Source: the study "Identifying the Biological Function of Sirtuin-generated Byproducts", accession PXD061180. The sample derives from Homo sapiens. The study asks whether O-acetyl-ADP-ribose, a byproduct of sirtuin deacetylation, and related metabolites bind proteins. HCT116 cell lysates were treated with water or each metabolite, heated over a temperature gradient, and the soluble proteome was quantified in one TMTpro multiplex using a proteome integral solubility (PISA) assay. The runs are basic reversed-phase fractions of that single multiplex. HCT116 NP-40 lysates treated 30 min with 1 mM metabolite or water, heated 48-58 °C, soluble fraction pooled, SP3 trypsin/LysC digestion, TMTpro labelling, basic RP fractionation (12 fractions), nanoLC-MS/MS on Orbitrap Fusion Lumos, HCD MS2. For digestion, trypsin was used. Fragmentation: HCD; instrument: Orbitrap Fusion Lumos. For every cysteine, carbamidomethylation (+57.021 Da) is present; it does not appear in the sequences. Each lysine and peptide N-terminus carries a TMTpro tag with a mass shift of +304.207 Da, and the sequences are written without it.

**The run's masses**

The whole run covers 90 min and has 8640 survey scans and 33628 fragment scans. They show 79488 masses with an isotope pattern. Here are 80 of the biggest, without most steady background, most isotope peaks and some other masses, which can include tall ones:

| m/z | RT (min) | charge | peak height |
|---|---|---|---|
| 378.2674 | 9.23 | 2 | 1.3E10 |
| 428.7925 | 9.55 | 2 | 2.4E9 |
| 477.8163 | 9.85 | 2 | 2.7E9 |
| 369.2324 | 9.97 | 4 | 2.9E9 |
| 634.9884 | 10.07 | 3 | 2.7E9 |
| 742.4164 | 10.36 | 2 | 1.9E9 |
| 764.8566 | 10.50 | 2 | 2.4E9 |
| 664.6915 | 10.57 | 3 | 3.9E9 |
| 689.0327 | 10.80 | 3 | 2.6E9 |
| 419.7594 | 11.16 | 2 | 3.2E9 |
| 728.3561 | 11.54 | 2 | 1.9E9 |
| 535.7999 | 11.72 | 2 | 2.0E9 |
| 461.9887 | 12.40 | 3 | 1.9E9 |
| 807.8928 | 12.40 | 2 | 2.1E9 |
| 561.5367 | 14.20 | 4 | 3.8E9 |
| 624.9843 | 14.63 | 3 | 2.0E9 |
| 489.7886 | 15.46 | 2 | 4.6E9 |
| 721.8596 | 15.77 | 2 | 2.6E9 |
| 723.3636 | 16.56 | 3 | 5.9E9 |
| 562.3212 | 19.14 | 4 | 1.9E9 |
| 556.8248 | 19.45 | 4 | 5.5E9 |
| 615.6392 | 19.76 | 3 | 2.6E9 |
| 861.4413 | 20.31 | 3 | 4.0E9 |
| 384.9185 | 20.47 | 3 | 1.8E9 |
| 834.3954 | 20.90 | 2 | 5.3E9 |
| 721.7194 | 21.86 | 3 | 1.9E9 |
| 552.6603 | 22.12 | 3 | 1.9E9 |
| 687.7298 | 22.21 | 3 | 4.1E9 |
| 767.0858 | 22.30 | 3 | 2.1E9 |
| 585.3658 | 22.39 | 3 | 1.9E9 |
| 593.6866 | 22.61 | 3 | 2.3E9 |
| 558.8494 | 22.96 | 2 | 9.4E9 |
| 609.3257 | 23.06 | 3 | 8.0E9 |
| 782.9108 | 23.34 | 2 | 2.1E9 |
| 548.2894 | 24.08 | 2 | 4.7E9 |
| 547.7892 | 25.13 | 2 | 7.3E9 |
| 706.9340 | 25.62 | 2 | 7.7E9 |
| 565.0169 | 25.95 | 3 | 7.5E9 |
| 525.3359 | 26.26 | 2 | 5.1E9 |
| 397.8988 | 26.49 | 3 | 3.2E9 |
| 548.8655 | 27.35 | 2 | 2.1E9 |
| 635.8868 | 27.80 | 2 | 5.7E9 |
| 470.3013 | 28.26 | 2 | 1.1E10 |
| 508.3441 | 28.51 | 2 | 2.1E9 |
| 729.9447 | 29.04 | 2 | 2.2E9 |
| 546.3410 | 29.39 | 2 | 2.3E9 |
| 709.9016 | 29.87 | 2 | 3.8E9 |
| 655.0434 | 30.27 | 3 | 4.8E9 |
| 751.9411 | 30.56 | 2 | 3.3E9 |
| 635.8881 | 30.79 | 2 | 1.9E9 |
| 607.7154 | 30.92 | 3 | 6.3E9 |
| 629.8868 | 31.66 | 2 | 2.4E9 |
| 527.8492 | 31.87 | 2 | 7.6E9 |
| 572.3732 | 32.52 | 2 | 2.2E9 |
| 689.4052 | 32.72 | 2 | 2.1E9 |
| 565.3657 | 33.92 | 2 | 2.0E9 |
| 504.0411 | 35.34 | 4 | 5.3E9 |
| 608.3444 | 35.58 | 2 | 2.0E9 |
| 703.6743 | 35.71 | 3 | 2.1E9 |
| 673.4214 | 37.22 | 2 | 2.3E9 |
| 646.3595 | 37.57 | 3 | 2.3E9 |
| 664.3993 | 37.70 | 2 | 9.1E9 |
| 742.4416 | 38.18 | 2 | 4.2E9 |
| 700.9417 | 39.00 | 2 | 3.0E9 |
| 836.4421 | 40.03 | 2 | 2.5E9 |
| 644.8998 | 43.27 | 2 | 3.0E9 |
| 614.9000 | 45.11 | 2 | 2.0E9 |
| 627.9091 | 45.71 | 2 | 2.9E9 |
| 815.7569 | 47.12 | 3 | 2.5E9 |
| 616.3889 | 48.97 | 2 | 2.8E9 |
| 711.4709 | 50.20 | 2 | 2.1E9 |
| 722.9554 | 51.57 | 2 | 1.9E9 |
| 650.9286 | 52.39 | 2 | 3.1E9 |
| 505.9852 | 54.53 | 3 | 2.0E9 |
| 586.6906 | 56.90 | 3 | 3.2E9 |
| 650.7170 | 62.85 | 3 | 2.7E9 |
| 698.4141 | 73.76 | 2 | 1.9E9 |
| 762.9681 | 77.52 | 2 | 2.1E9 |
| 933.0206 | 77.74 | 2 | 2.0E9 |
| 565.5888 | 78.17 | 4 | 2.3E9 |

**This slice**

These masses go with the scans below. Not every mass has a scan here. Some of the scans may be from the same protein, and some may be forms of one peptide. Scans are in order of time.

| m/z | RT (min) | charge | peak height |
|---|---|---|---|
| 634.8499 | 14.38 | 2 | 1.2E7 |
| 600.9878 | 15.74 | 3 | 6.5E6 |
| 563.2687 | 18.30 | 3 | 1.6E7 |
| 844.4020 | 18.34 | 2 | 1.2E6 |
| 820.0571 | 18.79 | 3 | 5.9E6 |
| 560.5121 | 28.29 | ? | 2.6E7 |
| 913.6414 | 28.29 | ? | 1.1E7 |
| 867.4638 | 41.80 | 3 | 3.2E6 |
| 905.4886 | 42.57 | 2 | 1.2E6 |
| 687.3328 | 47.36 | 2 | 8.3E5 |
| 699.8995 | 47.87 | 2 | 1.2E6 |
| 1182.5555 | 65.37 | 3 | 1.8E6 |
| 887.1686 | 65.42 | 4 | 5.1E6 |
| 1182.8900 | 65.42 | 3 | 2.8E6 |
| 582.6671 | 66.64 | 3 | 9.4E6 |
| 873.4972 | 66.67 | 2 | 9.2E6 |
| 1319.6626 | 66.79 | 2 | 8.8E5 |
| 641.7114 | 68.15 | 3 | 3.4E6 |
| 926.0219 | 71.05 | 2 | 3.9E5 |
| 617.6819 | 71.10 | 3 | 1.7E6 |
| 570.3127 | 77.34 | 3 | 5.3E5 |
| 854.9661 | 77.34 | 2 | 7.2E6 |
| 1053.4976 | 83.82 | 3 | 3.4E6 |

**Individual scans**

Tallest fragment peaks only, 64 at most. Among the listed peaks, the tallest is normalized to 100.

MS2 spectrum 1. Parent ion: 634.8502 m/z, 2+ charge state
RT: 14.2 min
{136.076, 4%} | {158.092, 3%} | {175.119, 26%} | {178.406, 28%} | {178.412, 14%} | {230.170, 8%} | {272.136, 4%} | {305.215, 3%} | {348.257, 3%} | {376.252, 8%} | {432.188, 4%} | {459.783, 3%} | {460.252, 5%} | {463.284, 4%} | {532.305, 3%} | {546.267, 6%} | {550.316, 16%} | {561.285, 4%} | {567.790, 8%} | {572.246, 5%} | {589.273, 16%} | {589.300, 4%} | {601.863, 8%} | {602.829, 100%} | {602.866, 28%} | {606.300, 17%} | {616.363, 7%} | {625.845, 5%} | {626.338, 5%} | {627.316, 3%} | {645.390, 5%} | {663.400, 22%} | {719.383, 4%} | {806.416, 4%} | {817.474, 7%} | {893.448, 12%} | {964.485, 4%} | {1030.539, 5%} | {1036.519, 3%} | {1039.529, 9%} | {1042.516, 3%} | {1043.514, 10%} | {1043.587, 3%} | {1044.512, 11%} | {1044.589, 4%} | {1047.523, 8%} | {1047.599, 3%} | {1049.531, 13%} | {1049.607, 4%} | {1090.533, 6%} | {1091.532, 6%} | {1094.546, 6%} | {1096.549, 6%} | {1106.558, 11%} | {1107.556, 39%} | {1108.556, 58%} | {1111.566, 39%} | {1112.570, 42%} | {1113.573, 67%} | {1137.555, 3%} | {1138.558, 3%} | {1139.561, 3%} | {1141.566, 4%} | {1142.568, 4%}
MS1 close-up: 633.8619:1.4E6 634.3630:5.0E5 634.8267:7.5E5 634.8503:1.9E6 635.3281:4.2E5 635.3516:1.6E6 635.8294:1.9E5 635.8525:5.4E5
Marked peaks: y1 +R = 175.119; y5 = 606.300; y6 +I = 719.383; y7 +S = 806.416; y8 +S = 893.448; b1 +A = 376.252; b2 +S = 463.284; b3 +S = 550.316; b4 +I = 663.400; b6 +PG = 817.474; y1-17 = 158.092; y2-17 = 272.136; y5-17 = 589.273; b3-18 = 532.305; b4-18 = 645.390; a1 = 348.257; p-18^2 = 625.845; p-17^2 = 626.338; int. PGYN = 432.188; imm Y = 136.076; cleaved tag = 305.215
Candidates, best first:
1. ASSIPGYNR: very strong
Protein: Exportin-4 (XPO4, Q9C0E2)

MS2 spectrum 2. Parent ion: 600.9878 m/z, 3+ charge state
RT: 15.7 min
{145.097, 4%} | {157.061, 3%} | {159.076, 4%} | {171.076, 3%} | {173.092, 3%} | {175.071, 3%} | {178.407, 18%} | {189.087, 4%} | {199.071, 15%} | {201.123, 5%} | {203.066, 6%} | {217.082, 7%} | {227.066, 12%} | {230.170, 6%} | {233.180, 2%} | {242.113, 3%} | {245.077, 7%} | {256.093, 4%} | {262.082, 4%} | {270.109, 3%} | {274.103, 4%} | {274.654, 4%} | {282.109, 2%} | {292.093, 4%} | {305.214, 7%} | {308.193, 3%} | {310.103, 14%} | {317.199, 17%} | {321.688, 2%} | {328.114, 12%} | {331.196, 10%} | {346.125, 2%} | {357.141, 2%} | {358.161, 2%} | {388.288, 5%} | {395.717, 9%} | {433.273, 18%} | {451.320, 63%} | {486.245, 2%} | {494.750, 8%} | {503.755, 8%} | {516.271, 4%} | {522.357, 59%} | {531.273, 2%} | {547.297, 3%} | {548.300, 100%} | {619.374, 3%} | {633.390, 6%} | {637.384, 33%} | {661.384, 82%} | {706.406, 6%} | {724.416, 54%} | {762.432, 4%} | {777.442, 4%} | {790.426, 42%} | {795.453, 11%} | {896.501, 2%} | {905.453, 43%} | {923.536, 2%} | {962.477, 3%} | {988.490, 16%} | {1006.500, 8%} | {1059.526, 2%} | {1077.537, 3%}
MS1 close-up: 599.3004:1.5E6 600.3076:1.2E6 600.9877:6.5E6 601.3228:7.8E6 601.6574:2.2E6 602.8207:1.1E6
Marked peaks: y1 +K = 451.320; y2 +A = 522.357; y3 +D = 637.384; y4 +S = 724.416; y5 +A = 795.453; y6 +T = 896.501; b1 +Q = 433.273; b2 +D = 548.300; b3 +I = 661.384; b4 +E = 790.426; b5 +D = 905.453; b6 +T = 1006.500; b7 +A = 1077.537; y3-18 = 619.374; y4-18 = 706.406; y5-18 = 777.442; b2-17 = 531.273; b6-18 = 988.490; b7-18 = 1059.526; a3 = 633.390; a4 = 762.432; int. TA-28 = 145.097; int. AS = 159.076; int. TA = 173.092; int. SD-28 = 175.071; int. DT-28 = 189.087; int. DT-18 = 199.071; int. SD = 203.066; int. DT = 217.082; int. ED-18 = 227.066; int. ED = 245.077; int. ASD-18 = 256.093; int. ASD = 274.103; int. EDT-18 = 328.114; int. EDT = 346.125; int. DIE = 358.161; cleaved tag = 305.214
Candidates, best first:
1. QDIEDTASDAK: very strong
Protein: DNA-binding protein RFX5 (RFX5, P48382)

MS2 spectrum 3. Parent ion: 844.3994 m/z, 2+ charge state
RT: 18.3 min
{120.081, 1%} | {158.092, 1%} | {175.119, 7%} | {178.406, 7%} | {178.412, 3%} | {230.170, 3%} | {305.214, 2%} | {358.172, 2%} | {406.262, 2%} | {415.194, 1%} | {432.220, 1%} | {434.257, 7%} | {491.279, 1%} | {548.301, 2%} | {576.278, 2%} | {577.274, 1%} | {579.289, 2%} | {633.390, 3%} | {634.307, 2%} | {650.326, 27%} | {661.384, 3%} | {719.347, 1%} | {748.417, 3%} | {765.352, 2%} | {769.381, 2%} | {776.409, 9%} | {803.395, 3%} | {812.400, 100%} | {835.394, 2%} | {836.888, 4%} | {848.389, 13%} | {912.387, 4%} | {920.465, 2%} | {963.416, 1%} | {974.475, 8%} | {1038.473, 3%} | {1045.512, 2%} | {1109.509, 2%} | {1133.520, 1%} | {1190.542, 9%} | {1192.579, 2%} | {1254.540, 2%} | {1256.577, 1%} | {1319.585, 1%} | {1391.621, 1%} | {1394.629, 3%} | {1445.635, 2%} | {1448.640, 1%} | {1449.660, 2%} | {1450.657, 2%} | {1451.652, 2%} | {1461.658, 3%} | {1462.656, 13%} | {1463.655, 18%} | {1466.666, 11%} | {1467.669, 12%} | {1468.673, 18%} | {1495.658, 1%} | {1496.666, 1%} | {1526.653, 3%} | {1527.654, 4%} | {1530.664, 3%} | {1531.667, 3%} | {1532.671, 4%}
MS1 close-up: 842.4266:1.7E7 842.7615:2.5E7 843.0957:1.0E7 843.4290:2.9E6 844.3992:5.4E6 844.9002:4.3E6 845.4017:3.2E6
Marked peaks: y1 +R = 175.119; y3 +QE = 432.220; y4 +F = 579.289; y5 +A = 650.326; y6 +D = 765.352; y7 +M[+15.9949] = 912.387; y11 = 1254.540; b1 +E = 434.257; b2 +G = 491.279; b3 +G = 548.301; b4 +I = 661.384; b5 +D = 776.409; b7 +M[+15.9949]D = 1038.473; b8 +A = 1109.509; b9 +F = 1256.577; y1-17 = 158.092; y3-17 = 415.194; y7-64 = 848.389; y8-64 = 963.416; y10-64 = 1133.520; y11-64 = 1190.542; b7-64 = 974.475; b8-64 = 1045.512; b9-64 = 1192.579; b11-18 = 1495.658; b11-17 = 1496.666; a1 = 406.262; a4 = 633.390; a5 = 748.417; p-64^2 = 812.400; p-18^2 = 835.394; imm F = 120.081; cleaved tag = 305.214
Candidates, best first:
1. EGGIDM[+15.9949]DAFQER: very strong
Protein: General transcription factor IIE subunit 1 (GTF2E1, P29083)

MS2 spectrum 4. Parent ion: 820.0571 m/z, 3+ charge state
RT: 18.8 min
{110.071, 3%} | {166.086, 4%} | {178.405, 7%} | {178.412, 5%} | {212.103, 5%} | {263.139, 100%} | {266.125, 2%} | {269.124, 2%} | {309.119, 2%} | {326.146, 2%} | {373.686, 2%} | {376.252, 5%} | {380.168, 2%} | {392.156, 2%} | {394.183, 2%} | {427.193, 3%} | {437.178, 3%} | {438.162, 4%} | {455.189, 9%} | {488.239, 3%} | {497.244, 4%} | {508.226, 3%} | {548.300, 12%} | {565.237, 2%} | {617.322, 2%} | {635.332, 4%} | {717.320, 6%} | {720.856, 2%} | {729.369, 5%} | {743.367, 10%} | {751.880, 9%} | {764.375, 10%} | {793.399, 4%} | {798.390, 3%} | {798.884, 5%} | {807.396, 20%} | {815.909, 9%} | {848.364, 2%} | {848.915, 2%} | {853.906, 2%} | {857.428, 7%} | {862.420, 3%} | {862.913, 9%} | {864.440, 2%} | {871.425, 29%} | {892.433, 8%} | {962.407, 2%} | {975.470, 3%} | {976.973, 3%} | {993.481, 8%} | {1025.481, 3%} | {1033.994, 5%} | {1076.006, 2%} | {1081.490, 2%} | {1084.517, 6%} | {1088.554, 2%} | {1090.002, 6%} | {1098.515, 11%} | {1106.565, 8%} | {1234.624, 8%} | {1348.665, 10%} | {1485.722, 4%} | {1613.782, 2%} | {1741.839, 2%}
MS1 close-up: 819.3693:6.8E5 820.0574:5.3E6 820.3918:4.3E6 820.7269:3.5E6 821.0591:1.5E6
Marked peaks: y1 +F = 166.086; y2 +P = 263.139; y7 = 717.320; b1 +A = 376.252; b3 +GD = 548.300; b4 +S = 635.332; b5 +E = 764.375; b6 +Q = 892.433; b7 +T = 993.481; b8 +L = 1106.565; b9 +Q = 1234.624; b10 +N = 1348.665; b11 +H = 1485.722; b11^2 = 743.367; b12 +Q = 1613.782; b12^2 = 807.396; b13 +Q = 1741.839; b13^2 = 871.425; b15^2 +PN = 976.973; b17^2 +GG = 1033.994; b18^2 +E = 1098.515; b4-18 = 617.322; b7-18 = 975.470; b8-18 = 1088.554; b12-18^2 = 798.390; b12-17^2 = 798.884; b13-18^2 = 862.420; b13-17^2 = 862.913; b17-17^2 = 1025.481; b18-17^2 = 1090.002; a6 = 864.440; int. PN = 212.103; int. HQ = 266.125; int. PNG = 269.124; int. PNGG = 326.146; int. QNH = 380.168; int. HQQ = 394.183; int. PNGGE = 455.189; int. QNHQ = 508.226; imm H = 110.071
Candidates, best first:
1. AGDSEQTLQNHQQPNGGEPF: very strong
Protein: Uridine-cytidine kinase 2 (UCK2, Q9BZX2)

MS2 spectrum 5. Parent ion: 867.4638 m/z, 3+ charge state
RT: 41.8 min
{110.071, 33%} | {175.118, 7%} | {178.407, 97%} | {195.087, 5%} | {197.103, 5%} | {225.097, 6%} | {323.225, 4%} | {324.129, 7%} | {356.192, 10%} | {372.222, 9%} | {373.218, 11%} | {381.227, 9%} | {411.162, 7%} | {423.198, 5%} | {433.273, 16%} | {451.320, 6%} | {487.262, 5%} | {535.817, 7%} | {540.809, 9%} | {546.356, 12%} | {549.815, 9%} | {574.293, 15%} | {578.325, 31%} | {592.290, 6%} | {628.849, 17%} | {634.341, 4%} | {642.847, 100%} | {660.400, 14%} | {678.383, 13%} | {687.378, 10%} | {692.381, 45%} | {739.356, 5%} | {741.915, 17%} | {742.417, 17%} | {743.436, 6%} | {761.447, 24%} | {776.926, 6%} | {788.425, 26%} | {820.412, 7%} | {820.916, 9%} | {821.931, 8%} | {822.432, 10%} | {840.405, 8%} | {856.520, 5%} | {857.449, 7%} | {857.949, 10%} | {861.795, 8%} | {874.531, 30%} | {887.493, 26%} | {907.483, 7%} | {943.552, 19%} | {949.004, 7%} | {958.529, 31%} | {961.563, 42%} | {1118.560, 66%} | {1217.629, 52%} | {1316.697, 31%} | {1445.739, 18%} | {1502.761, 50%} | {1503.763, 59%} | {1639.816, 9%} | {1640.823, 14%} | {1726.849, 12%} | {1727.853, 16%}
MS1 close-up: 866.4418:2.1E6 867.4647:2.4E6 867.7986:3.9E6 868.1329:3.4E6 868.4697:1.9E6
Marked peaks: y1 +R = 175.118; y3 +PT = 373.218; y4 +N = 487.262; y5 +S = 574.293; y6 +I = 687.378; y7 +T = 788.425; y8 +V = 887.493; y9 +A = 958.529; y10 +C = 1118.560; y11 +V = 1217.629; y12 +V = 1316.697; y13 +E = 1445.739; y14 +G = 1502.761; y15 +H = 1639.816; y15^2 = 820.412; y16 +S = 1726.849; b1 +Q = 433.273; b2 +I = 546.356; b3 +N = 660.400; b4 +T = 761.447; b5 +L = 874.531; b6 +S = 961.563; b7^2 +H = 549.815; b8^2 +G = 578.325; b9^2 +E = 642.847; b10^2 +V = 692.381; b11^2 +V = 741.915; b12^2 +C = 821.931; b13^2 +A = 857.449; y3-17 = 356.192; b4-18 = 743.436; b5-18 = 856.520; b6-18 = 943.552; b7-18^2 = 540.809; p-17^3 = 861.795; int. HG = 195.087; int. SH-28 = 197.103; int. SH = 225.097; int. HGE = 324.129; int. SHGE = 411.162; int. HGEV = 423.198; imm H = 110.071; b11^2 M+1 = 742.417; y15^2 M+1 = 820.916; b12^2 M+1 = 822.432; b13^2 M+1 = 857.949; y14 M+1 = 1503.763; y15 M+1 = 1640.823; y16 M+1 = 1727.853
Candidates, best first:
1. QINTLSHGEVVCAVTISNPTR: very strong
Protein: Transducin-like enhancer protein 3 (TLE3, Q04726)

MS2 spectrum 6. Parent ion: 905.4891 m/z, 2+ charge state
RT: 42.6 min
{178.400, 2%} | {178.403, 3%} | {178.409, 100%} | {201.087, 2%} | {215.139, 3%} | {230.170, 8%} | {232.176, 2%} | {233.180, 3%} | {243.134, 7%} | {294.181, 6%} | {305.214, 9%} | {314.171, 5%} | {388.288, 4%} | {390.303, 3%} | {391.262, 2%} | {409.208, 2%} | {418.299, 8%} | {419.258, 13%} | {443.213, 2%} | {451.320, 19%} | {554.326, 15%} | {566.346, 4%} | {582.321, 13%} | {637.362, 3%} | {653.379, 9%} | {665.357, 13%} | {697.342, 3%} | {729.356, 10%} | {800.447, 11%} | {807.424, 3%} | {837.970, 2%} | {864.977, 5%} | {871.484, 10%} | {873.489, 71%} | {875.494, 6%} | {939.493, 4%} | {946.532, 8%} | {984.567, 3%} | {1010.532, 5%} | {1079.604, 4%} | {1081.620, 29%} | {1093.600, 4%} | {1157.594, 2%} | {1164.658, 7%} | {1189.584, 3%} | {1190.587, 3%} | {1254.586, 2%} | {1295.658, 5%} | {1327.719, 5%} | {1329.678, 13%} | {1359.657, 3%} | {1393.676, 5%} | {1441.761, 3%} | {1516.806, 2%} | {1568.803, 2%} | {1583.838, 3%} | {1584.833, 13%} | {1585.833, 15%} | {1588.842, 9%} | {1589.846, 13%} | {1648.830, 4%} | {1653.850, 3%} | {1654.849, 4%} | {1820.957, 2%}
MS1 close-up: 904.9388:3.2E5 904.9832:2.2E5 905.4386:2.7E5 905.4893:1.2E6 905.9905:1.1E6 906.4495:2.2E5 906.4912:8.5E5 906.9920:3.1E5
Marked peaks: y1 +K = 451.320; y2 +D = 566.346; y3 +S = 653.379; y4 +F = 800.447; y5 +A = 871.484; y6 +L = 984.567; y7 +P = 1081.620; b1 +N = 419.258; b2 +Y = 582.321; b3 +M[+15.9949] = 729.356; b5 +PL = 939.493; b6 +A = 1010.532; b7 +F = 1157.594; b9 +SD = 1359.657; y8-64 = 1164.658; y9-64 = 1327.719; b3-64 = 665.357; b5-64 = 875.494; b6-64 = 946.532; b7-64 = 1093.600; b9-64 = 1295.658; a1 = 391.262; a2 = 554.326; p-64^2 = 873.489; cleaved tag = 305.214
Candidates, best first:
1. NYM[+15.9949]PLAFSDK: very strong
Protein: Dynactin subunit 4 (DCTN4, Q9UJW0)

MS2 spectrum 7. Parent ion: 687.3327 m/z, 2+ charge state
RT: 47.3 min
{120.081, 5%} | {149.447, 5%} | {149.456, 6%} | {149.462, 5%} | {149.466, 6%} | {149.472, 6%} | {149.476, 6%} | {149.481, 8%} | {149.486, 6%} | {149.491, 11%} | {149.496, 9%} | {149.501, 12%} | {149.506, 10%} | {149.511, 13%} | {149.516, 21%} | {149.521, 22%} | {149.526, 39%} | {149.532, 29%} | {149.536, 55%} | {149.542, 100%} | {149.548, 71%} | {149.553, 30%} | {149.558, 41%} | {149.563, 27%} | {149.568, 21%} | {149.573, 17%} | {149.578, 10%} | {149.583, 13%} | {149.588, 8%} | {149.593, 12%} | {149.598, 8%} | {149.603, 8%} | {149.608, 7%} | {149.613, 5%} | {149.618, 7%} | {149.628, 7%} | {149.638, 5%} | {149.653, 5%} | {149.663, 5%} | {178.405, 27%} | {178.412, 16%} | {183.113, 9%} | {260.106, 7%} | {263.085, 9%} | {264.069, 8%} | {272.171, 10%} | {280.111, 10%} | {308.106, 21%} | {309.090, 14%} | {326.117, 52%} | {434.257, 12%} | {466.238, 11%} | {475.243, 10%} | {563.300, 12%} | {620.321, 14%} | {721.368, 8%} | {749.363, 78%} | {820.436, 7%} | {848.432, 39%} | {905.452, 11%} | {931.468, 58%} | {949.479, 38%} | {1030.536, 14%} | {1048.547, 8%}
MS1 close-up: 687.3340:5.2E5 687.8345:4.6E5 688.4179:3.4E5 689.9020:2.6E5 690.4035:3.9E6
Marked peaks: y2 +CF = 326.117; b1 +E = 434.257; b2 +E = 563.300; b3 +G = 620.321; b4 +E = 749.363; b5 +V = 848.432; b6 +T = 949.479; b7 +V = 1048.547; y2-18 = 308.106; b6-18 = 931.468; b7-18 = 1030.536; a4 = 721.368; a5 = 820.436; imm F = 120.081
Candidates, best first:
1. EEGEVTVCF: very strong
Protein: Dynactin subunit 4 (DCTN4, Q9UJW0)

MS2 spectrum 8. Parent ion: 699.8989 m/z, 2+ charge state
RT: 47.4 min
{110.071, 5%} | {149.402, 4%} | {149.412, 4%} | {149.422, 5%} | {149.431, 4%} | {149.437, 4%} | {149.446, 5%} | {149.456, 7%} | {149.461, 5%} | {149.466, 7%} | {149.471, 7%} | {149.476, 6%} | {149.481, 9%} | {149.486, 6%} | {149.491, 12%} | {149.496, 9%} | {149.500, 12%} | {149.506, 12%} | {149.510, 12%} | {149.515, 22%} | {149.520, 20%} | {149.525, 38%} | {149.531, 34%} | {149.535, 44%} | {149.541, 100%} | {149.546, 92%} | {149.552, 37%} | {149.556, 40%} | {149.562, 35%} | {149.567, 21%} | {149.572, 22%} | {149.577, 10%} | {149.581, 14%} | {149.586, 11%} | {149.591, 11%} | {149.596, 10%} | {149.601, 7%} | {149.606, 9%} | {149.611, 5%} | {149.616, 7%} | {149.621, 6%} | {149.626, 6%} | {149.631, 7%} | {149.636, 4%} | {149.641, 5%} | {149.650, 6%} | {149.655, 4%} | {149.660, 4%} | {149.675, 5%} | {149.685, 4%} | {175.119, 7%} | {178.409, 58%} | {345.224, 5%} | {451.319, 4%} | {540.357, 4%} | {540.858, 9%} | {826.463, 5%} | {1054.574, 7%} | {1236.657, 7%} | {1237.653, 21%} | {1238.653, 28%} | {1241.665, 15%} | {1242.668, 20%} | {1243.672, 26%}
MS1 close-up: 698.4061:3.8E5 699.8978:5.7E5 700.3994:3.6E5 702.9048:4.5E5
Marked peaks: y1 +R = 175.119; y3 +VA = 345.224; b5 = 826.463; b7 +VE = 1054.574
Candidates, best first:
1. SFSSIVEVAR: strong
Protein: DNA-binding protein RFX5 (RFX5, P48382)

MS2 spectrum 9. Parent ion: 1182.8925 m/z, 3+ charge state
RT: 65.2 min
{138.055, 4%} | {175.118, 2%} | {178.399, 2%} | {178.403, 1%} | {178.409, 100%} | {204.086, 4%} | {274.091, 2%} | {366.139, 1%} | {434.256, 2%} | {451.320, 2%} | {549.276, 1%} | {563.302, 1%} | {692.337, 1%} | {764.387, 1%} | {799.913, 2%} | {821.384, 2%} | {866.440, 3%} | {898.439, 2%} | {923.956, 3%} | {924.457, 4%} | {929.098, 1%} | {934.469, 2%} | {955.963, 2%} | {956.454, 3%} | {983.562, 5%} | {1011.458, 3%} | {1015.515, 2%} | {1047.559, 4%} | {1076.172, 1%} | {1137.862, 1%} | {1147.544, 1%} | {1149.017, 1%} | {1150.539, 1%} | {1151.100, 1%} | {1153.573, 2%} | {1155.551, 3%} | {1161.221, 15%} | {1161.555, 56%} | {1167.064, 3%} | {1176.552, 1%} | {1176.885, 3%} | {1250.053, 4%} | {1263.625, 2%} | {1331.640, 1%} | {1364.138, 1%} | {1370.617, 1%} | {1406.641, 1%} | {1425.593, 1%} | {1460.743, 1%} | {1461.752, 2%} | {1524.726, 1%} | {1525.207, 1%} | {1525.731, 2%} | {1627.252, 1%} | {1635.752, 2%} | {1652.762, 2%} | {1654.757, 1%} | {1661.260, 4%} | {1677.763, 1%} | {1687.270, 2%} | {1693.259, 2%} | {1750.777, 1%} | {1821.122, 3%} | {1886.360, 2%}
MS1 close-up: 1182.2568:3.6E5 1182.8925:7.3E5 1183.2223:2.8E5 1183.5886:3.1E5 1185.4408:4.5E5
Marked peaks: y1 +R = 175.118; y5 = 549.276; y10 = 1047.559; y16^2 = 898.439; b1 +E = 434.256; b2 +E = 563.302; b3 +E = 692.337; b4 +E = 821.384; b5 +I = 934.469; b7 +SE = 1150.539; b8 +L = 1263.625; b11 +QED = 1635.752; b12 +D = 1750.777; b14^2 +RD = 1011.458; b16^2 +QF = 1149.017; b18^2 +SD = 1250.053; b20^2 +QL = 1370.617; y10-64 = 983.562; y14-64 = 1460.743; y16-64^2 = 866.440; b27-17^2 = 1677.763; p-64^3 = 1161.221; p-18^3 = 1176.552; p-17^3 = 1176.885; p-64^3 M+1 = 1161.555; y14-64 M+1 = 1461.752
Candidates, best first:
1. EEEEISELQEDDRDQFSDQLASVGM[+15.9949]LGR picked at isotope +1: strong
Protein: Exportin-4 (XPO4, Q9C0E2)

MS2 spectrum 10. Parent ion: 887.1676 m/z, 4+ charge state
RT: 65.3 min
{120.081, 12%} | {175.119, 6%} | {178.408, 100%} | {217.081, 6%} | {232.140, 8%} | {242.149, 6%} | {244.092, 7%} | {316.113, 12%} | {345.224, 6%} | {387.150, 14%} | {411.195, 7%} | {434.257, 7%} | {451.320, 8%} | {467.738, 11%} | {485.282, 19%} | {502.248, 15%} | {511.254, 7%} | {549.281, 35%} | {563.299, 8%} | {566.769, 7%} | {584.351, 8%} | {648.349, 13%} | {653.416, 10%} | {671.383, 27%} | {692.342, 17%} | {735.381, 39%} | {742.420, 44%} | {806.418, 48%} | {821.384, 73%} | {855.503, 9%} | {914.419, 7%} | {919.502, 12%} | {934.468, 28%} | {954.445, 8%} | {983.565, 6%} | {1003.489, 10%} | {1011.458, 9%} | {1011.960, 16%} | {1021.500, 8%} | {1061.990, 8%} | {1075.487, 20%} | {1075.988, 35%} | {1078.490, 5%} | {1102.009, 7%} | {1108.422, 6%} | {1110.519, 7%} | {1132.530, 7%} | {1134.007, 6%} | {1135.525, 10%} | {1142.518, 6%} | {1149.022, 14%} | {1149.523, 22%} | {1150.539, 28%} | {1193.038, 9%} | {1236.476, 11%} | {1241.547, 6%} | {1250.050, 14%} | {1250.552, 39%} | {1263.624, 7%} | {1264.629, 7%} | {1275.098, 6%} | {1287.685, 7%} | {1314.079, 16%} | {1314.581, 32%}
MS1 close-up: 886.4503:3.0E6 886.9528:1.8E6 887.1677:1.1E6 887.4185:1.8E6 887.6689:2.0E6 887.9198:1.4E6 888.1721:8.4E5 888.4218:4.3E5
Marked peaks: y1 +R = 175.119; y2 +G = 232.140; y3 +L = 345.224; y5 +GM[+15.9949] = 549.281; y6 +V = 648.349; y7 +S = 735.381; y8 +A = 806.418; y9 +L = 919.502; b1 +E = 434.257; b2 +E = 563.299; b3 +E = 692.342; b4 +E = 821.384; b5 +I = 934.468; b6 +S = 1021.500; b7 +E = 1150.539; b8 +L = 1263.624; b14^2 = 1011.458; b15^2 +Q = 1075.487; b16^2 +F = 1149.022; b18^2 +SD = 1250.050; b19^2 +Q = 1314.079; y5-64 = 485.282; y6-64 = 584.351; y7-64 = 671.383; y8-64 = 742.420; y9-64 = 855.503; y10-64 = 983.565; b6-18 = 1003.489; b7-18 = 1132.530; b18-17^2 = 1241.547; int. SE = 217.081; int. LQ = 242.149; int. DQ = 244.092; imm F = 120.081; b14^2 M+1 = 1011.960; b15^2 M+1 = 1075.988; b16^2 M+1 = 1149.523; b18^2 M+1 = 1250.552; b8 M+1 = 1264.629; b19^2 M+1 = 1314.581
Candidates, best first:
1. EEEEISELQEDDRDQFSDQLASVGM[+15.9949]LGR: very strong
Protein: Exportin-4 (XPO4, Q9C0E2)

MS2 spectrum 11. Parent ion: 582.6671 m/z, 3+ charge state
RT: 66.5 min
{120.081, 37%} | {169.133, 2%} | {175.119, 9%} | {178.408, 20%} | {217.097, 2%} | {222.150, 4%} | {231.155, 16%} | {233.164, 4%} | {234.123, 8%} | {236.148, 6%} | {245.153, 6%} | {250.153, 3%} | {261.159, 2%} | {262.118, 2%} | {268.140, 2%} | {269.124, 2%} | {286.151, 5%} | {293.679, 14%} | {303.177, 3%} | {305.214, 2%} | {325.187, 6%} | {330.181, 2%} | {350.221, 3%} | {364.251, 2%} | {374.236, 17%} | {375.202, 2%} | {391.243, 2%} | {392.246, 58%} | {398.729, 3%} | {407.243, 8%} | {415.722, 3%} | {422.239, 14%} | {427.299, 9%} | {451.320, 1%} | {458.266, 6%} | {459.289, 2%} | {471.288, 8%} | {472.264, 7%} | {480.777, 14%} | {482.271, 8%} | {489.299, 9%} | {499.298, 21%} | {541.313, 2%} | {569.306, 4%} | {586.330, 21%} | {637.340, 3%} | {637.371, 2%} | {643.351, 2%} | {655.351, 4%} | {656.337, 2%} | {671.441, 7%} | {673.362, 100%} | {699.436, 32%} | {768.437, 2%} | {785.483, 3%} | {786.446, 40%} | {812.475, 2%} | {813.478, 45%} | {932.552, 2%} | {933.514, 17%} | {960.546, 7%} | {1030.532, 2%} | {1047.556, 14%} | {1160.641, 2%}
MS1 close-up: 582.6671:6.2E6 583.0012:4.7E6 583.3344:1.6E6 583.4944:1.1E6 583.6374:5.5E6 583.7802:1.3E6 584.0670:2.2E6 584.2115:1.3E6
Marked peaks: y1 +R = 175.119; y2 +Q = 303.177; y4 +PV = 499.298; y4^2 = 250.153; y5 +S = 586.330; y6 +S = 673.362; y7 +L = 786.446; y8 +F = 933.514; y9 +N = 1047.556; b1 +S = 392.246; b2 +P = 489.299; b4 +PL = 699.436; b5 +N = 813.478; b6 +F = 960.546; y2-17 = 286.151; y4-17 = 482.271; y5-17 = 569.306; y6-18 = 655.351; y6-17 = 656.337; y7-18 = 768.437; y9-17 = 1030.532; b2-18 = 471.288; a1 = 364.251; a4 = 671.441; a5 = 785.483; a6 = 932.552; int. FL-28 = 233.164; int. NF-28 = 234.123; int. FL = 261.159; int. NF = 262.118; int. PLN = 325.187; int. LNF = 375.202; int. PPLN = 422.239; imm F = 120.081; cleaved tag = 305.214
Candidates, best first:
1. SPPLNFLSSPVQR: very strong
Protein: Exportin-4 (XPO4, Q9C0E2)

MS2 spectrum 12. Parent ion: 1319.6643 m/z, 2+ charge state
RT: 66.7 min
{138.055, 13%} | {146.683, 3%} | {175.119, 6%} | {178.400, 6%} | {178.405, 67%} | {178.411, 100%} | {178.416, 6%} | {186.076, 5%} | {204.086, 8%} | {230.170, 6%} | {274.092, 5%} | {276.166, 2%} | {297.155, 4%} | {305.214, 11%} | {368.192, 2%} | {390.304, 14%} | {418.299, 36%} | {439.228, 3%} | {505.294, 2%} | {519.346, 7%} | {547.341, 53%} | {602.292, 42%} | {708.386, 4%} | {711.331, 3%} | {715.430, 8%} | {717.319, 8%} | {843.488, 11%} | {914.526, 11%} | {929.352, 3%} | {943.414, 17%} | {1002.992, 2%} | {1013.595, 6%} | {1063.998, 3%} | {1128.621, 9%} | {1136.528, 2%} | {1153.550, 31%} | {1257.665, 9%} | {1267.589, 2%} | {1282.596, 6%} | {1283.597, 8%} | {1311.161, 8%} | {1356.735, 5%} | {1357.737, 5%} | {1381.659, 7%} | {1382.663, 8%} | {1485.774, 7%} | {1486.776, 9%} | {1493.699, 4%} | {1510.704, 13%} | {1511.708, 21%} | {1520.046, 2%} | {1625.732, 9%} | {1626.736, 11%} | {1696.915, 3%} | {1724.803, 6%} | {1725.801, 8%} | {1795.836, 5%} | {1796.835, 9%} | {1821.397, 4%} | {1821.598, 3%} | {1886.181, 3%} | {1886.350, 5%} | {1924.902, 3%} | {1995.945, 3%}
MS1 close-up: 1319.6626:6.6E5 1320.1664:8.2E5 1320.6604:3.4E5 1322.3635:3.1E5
Marked peaks: y1 +R = 175.119; y2 +T = 276.166; y3 +Y = 439.228; y4 +Y = 602.292; y5 +D = 717.319; y7 +PE = 943.414; y9 +PL = 1153.550; y10 +E = 1282.596; y11 +V = 1381.659; y12 +E = 1510.704; y13 +D = 1625.732; y14 +V = 1724.803; y15 +A = 1795.836; b1 +I = 418.299; b2 +E = 547.341; b4 +PA = 715.430; b5 +Q = 843.488; b6 +A = 914.526; b7 +V = 1013.595; b8 +D = 1128.621; b9 +E = 1257.665; b10 +V = 1356.735; b11 +E = 1485.774; y9-17 = 1136.528; a1 = 390.304; a2 = 519.346; p-17^2 = 1311.161; int. PAQ = 297.155; int. PAQA = 368.192; cleaved tag = 305.214; y10 M+1 = 1283.597; b10 M+1 = 1357.737; y11 M+1 = 1382.663; b11 M+1 = 1486.776; y12 M+1 = 1511.708; y13 M+1 = 1626.736; y14 M+1 = 1725.801; y15 M+1 = 1796.835
Candidates, best first:
1. IEPAQAVDEVEPLPEDYYTR: very strong
Protein: Dynactin subunit 4 (DCTN4, Q9UJW0)

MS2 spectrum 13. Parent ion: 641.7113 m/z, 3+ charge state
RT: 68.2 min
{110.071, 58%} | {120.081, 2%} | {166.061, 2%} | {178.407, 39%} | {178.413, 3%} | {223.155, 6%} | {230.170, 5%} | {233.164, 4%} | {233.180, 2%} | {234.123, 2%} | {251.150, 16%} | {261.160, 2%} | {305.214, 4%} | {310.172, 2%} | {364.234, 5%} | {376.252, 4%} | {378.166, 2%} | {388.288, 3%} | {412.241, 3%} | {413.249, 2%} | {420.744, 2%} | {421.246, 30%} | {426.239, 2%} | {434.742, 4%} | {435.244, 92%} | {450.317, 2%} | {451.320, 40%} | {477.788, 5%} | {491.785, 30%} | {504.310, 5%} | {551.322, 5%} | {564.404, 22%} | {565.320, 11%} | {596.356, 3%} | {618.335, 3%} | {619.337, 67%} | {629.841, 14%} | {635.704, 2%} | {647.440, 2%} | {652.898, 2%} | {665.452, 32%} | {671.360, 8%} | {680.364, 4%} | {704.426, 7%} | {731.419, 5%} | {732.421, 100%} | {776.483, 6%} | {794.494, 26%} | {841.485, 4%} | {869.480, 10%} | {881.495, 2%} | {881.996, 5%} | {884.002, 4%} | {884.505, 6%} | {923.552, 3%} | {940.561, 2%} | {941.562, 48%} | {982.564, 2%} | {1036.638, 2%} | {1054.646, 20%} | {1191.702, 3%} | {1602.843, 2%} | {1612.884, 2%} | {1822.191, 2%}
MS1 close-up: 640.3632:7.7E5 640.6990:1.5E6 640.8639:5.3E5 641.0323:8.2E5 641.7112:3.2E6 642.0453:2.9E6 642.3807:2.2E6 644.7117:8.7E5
Marked peaks: y1 +K = 451.320; y2 +L = 564.404; y3 +T = 665.452; y4 +E = 794.494; y5 +F = 941.562; y6 +L = 1054.646; y7 +H = 1191.702; y7^2 = 596.356; y8^2 +L = 652.898; b1 +A = 376.252; b2 +Q = 504.310; b3 +D = 619.337; b4 +L = 732.421; b5 +H = 869.480; b5^2 = 435.244; b6 +L = 982.564; b6^2 = 491.785; b7^2 +F = 565.320; b8^2 +E = 629.841; b9^2 +T = 680.364; y3-18 = 647.440; y4-18 = 776.483; y5-18 = 923.552; y6-18 = 1036.638; b5-18^2 = 426.239; b9-18^2 = 671.360; a4 = 704.426; a5 = 841.485; p-18^3 = 635.704; int. LH-28 = 223.155; int. LF-28 = 233.164; int. LH = 251.150; int. LF = 261.160; int. LHL = 364.234; int. FET = 378.166; imm H = 110.071; imm F = 120.081; cleaved tag = 305.214
Candidates, best first:
1. AQDLHLFETLK: very strong
Protein: NBAS subunit of NRZ tethering complex (NBAS, A2RRP1)

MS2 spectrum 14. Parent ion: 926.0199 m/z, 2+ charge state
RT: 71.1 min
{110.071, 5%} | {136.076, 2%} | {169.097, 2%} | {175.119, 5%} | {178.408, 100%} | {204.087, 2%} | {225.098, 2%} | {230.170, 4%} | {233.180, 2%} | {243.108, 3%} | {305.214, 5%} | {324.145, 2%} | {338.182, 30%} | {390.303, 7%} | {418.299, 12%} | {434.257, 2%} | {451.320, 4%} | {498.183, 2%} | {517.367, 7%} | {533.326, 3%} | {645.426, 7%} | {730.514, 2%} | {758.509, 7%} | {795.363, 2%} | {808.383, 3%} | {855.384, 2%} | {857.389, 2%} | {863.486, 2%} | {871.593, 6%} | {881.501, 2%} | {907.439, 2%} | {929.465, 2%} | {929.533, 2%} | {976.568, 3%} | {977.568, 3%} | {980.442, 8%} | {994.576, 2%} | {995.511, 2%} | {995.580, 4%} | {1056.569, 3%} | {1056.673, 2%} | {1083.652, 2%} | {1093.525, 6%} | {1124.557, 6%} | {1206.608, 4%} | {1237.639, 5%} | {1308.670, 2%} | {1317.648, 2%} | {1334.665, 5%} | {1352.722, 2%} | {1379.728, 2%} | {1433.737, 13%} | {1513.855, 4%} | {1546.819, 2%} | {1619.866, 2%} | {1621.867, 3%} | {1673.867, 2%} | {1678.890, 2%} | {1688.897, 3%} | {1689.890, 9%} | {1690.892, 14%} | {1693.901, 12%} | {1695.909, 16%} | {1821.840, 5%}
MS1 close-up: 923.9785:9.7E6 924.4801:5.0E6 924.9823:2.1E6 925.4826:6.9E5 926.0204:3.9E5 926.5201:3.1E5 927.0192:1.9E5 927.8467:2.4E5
Marked peaks: y1 +R = 175.119; y2 +Y = 338.182; y6 = 795.363; y8 +GQ = 980.442; y9 +L = 1093.525; y10 +L = 1206.608; y11 +Q = 1334.665; y12 +V = 1433.737; b1 +I = 418.299; b2 +V = 517.367; b3 +Q = 645.426; b4 +L = 758.509; b5 +L = 871.593; b7 +GQ = 1056.673; b11 = 1513.855; y11-17 = 1317.648; a1 = 390.303; a4 = 730.514; imm Y = 136.076; cleaved tag = 305.214
Candidates, best first:
1. IVQLLGQNEVDYR: very strong
Protein: Uridine-cytidine kinase 2 (UCK2, Q9BZX2)

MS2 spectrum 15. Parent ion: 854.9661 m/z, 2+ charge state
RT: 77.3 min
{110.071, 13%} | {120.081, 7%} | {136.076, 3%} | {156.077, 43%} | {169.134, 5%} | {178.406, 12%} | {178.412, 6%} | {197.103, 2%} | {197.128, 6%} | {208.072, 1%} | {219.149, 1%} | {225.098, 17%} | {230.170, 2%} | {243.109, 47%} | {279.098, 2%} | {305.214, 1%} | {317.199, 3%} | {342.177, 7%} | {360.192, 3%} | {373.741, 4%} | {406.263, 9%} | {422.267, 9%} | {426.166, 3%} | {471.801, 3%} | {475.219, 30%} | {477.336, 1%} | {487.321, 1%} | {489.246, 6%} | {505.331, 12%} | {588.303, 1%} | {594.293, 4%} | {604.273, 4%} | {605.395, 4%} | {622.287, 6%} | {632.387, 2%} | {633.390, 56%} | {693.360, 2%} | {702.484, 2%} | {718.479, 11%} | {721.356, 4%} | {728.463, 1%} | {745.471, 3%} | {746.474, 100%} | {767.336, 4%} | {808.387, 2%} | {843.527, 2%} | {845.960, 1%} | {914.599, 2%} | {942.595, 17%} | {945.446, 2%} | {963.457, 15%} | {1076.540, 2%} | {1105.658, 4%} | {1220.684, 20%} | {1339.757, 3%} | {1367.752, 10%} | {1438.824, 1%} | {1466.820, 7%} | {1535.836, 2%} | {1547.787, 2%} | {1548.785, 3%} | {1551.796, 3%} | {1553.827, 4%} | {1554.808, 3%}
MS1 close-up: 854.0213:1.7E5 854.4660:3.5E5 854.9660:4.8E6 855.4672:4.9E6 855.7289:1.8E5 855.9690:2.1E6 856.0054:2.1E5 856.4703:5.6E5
Marked peaks: y1 +H = 156.077; y2 +S = 243.109; y3 +V = 342.177; y4 +F = 489.246; y5 +D = 604.273; y6 +Y = 767.336; y8 +PV = 963.457; y9 +I = 1076.540; b1 +T = 406.263; b2 +V = 505.331; b3 +Q = 633.390; b4 +I = 746.474; b5 +P = 843.527; b6 +V = 942.595; b7 +Y = 1105.658; b8 +D = 1220.684; b9 +F = 1367.752; b10 +V = 1466.820; y2-18 = 225.098; y8-18 = 945.446; y10-17^2 = 594.293; b2-18 = 487.321; b4-18 = 728.463; b11-18 = 1535.836; a2 = 477.336; a3 = 605.395; a4 = 718.479; a6 = 914.599; a9 = 1339.757; a10 = 1438.824; p-18^2 = 845.960; int. PV-28 = 169.134; int. PV = 197.128; int. YD = 279.098; int. PVY = 360.192; int. YDF = 426.166; int. PVYD = 475.219; int. PVYDF = 622.287; int. PVYDFV = 721.356; imm H = 110.071; imm F = 120.081; imm Y = 136.076; cleaved tag = 305.214
Candidates, best first:
1. TVQIPVYDFVSH: very strong
Protein: Uridine-cytidine kinase 2 (UCK2, Q9BZX2)

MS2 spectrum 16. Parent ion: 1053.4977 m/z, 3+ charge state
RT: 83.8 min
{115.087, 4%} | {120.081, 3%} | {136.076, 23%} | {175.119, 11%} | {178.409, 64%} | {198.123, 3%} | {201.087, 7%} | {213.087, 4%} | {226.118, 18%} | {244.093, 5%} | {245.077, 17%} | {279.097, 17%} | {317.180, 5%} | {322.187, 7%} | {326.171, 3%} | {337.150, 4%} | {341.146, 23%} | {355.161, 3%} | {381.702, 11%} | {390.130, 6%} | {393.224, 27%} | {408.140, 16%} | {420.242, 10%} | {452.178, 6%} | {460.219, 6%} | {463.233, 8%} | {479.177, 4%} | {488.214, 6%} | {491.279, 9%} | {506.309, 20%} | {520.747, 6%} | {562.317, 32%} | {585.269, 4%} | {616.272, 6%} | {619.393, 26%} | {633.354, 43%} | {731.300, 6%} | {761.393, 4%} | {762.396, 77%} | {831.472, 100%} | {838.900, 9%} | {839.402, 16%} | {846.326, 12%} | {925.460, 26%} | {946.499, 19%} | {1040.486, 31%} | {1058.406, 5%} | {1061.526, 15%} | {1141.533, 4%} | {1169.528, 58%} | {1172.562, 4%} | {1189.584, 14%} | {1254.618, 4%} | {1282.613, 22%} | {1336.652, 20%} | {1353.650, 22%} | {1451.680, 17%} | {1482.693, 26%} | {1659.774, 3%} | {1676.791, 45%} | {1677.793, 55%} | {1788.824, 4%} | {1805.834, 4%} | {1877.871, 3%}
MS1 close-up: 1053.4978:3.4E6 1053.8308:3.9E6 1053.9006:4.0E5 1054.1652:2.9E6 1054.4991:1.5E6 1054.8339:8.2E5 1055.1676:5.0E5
Marked peaks: y1 +R = 175.119; y2 +F = 322.187; y3 +A = 393.224; y4 +I = 506.309; y5 +I = 619.393; y7 +PD = 831.472; y8 +D = 946.499; y9 +D = 1061.526; y10 +Q = 1189.584; y11 +F = 1336.652; y12 +D = 1451.680; y14 +PQ = 1676.791; y14^2 = 838.900; y15 +E = 1805.834; b1 +D = 420.242; b2 +A = 491.279; b3 +A = 562.317; b4 +A = 633.354; b5 +E = 762.396; b6 +Y = 925.460; b7 +D = 1040.486; b8 +E = 1169.528; b9 +L = 1282.613; b10 +A = 1353.650; b11 +E = 1482.693; y10-17 = 1172.562; y14-17 = 1659.774; a8 = 1141.533; a9 = 1254.618; int. PQ-28 = 198.123; int. AE = 201.087; int. DP = 213.087; int. PQ = 226.118; int. QD = 244.093; int. DE = 245.077; int. YD = 279.097; int. PDI = 326.171; int. EPQ-18 = 337.150; int. PQD = 341.146; int. EPQ = 355.161; int. EYD-18 = 390.130; int. EYD = 408.140; int. AEYD = 479.177; int. PQDF = 488.214; int. PQDFQ = 616.272; int. PQDFQD = 731.300; imm F = 120.081; imm Y = 136.076; y14^2 M+1 = 839.402; y14 M+1 = 1677.793
Candidates, best first:
1. DAAAEYDELAEPQDFQDDPDIIAFR: very strong
Protein: Dynactin subunit 4 (DCTN4, Q9UJW0)

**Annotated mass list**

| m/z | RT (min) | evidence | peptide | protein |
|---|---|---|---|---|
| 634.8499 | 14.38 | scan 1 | ASSIPGYNR | XPO4 |
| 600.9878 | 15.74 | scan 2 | QDIEDTASDAK | RFX5 |
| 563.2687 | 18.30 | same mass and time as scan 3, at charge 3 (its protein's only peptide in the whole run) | EGGIDM[+15.9949]DAFQER | GTF2E1 (rests on one peptide) |
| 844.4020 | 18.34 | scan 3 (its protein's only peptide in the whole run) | EGGIDM[+15.9949]DAFQER | GTF2E1 (rests on one peptide) |
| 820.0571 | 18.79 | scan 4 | AGDSEQTLQNHQQPNGGEPF | UCK2 |
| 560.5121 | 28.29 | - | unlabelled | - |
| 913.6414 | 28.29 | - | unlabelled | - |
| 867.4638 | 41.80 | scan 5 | QINTLSHGEVVCAVTISNPTR | TLE3 |
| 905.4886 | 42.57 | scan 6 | NYM[+15.9949]PLAFSDK | DCTN4 |
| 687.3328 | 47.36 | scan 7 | EEGEVTVCF | DCTN4 |
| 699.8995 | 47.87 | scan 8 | SFSSIVEVAR | RFX5 |
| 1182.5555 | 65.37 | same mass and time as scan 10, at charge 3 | EEEEISELQEDDRDQFSDQLASVGM[+15.9949]LGR | XPO4 |
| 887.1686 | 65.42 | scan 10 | EEEEISELQEDDRDQFSDQLASVGM[+15.9949]LGR | XPO4 |
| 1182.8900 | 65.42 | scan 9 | EEEEISELQEDDRDQFSDQLASVGM[+15.9949]LGR picked at isotope +1 | XPO4 |
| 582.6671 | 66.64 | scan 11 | SPPLNFLSSPVQR | XPO4 |
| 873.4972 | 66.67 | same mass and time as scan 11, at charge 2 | SPPLNFLSSPVQR | XPO4 |
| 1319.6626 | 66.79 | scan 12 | IEPAQAVDEVEPLPEDYYTR | DCTN4 |
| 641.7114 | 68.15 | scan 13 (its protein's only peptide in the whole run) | AQDLHLFETLK | NBAS (rests on one peptide) |
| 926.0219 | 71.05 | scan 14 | IVQLLGQNEVDYR | UCK2 |
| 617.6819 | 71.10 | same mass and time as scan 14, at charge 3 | IVQLLGQNEVDYR | UCK2 |
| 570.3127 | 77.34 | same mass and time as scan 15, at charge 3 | TVQIPVYDFVSH | UCK2 |
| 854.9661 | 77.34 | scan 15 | TVQIPVYDFVSH | UCK2 |
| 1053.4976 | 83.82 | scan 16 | DAAAEYDELAEPQDFQDDPDIIAFR | DCTN4 |

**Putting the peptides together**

- Scans 1, 9, 10 and 11: 3 peptides of Exportin-4 (XPO4, Q9C0E2). These scans cover residues 459-486, 592-600 and 737-749 of its 1151 residues.
- Scans 2 and 8: 2 peptides of DNA-binding protein RFX5 (RFX5, P48382). These scans cover residues 219-228 and 453-463 of its 616 residues.
- Scans 4, 14 and 15: 3 peptides of Uridine-cytidine kinase 2 (UCK2, Q9BZX2). These scans cover residues 2-21, 40-52 and 106-117 of its 261 residues.
- Scans 6, 7, 12 and 16: 4 peptides of Dynactin subunit 4 (DCTN4, Q9UJW0). These scans cover residues 172-181, 216-235, 371-395 and 411-419 of its 460 residues.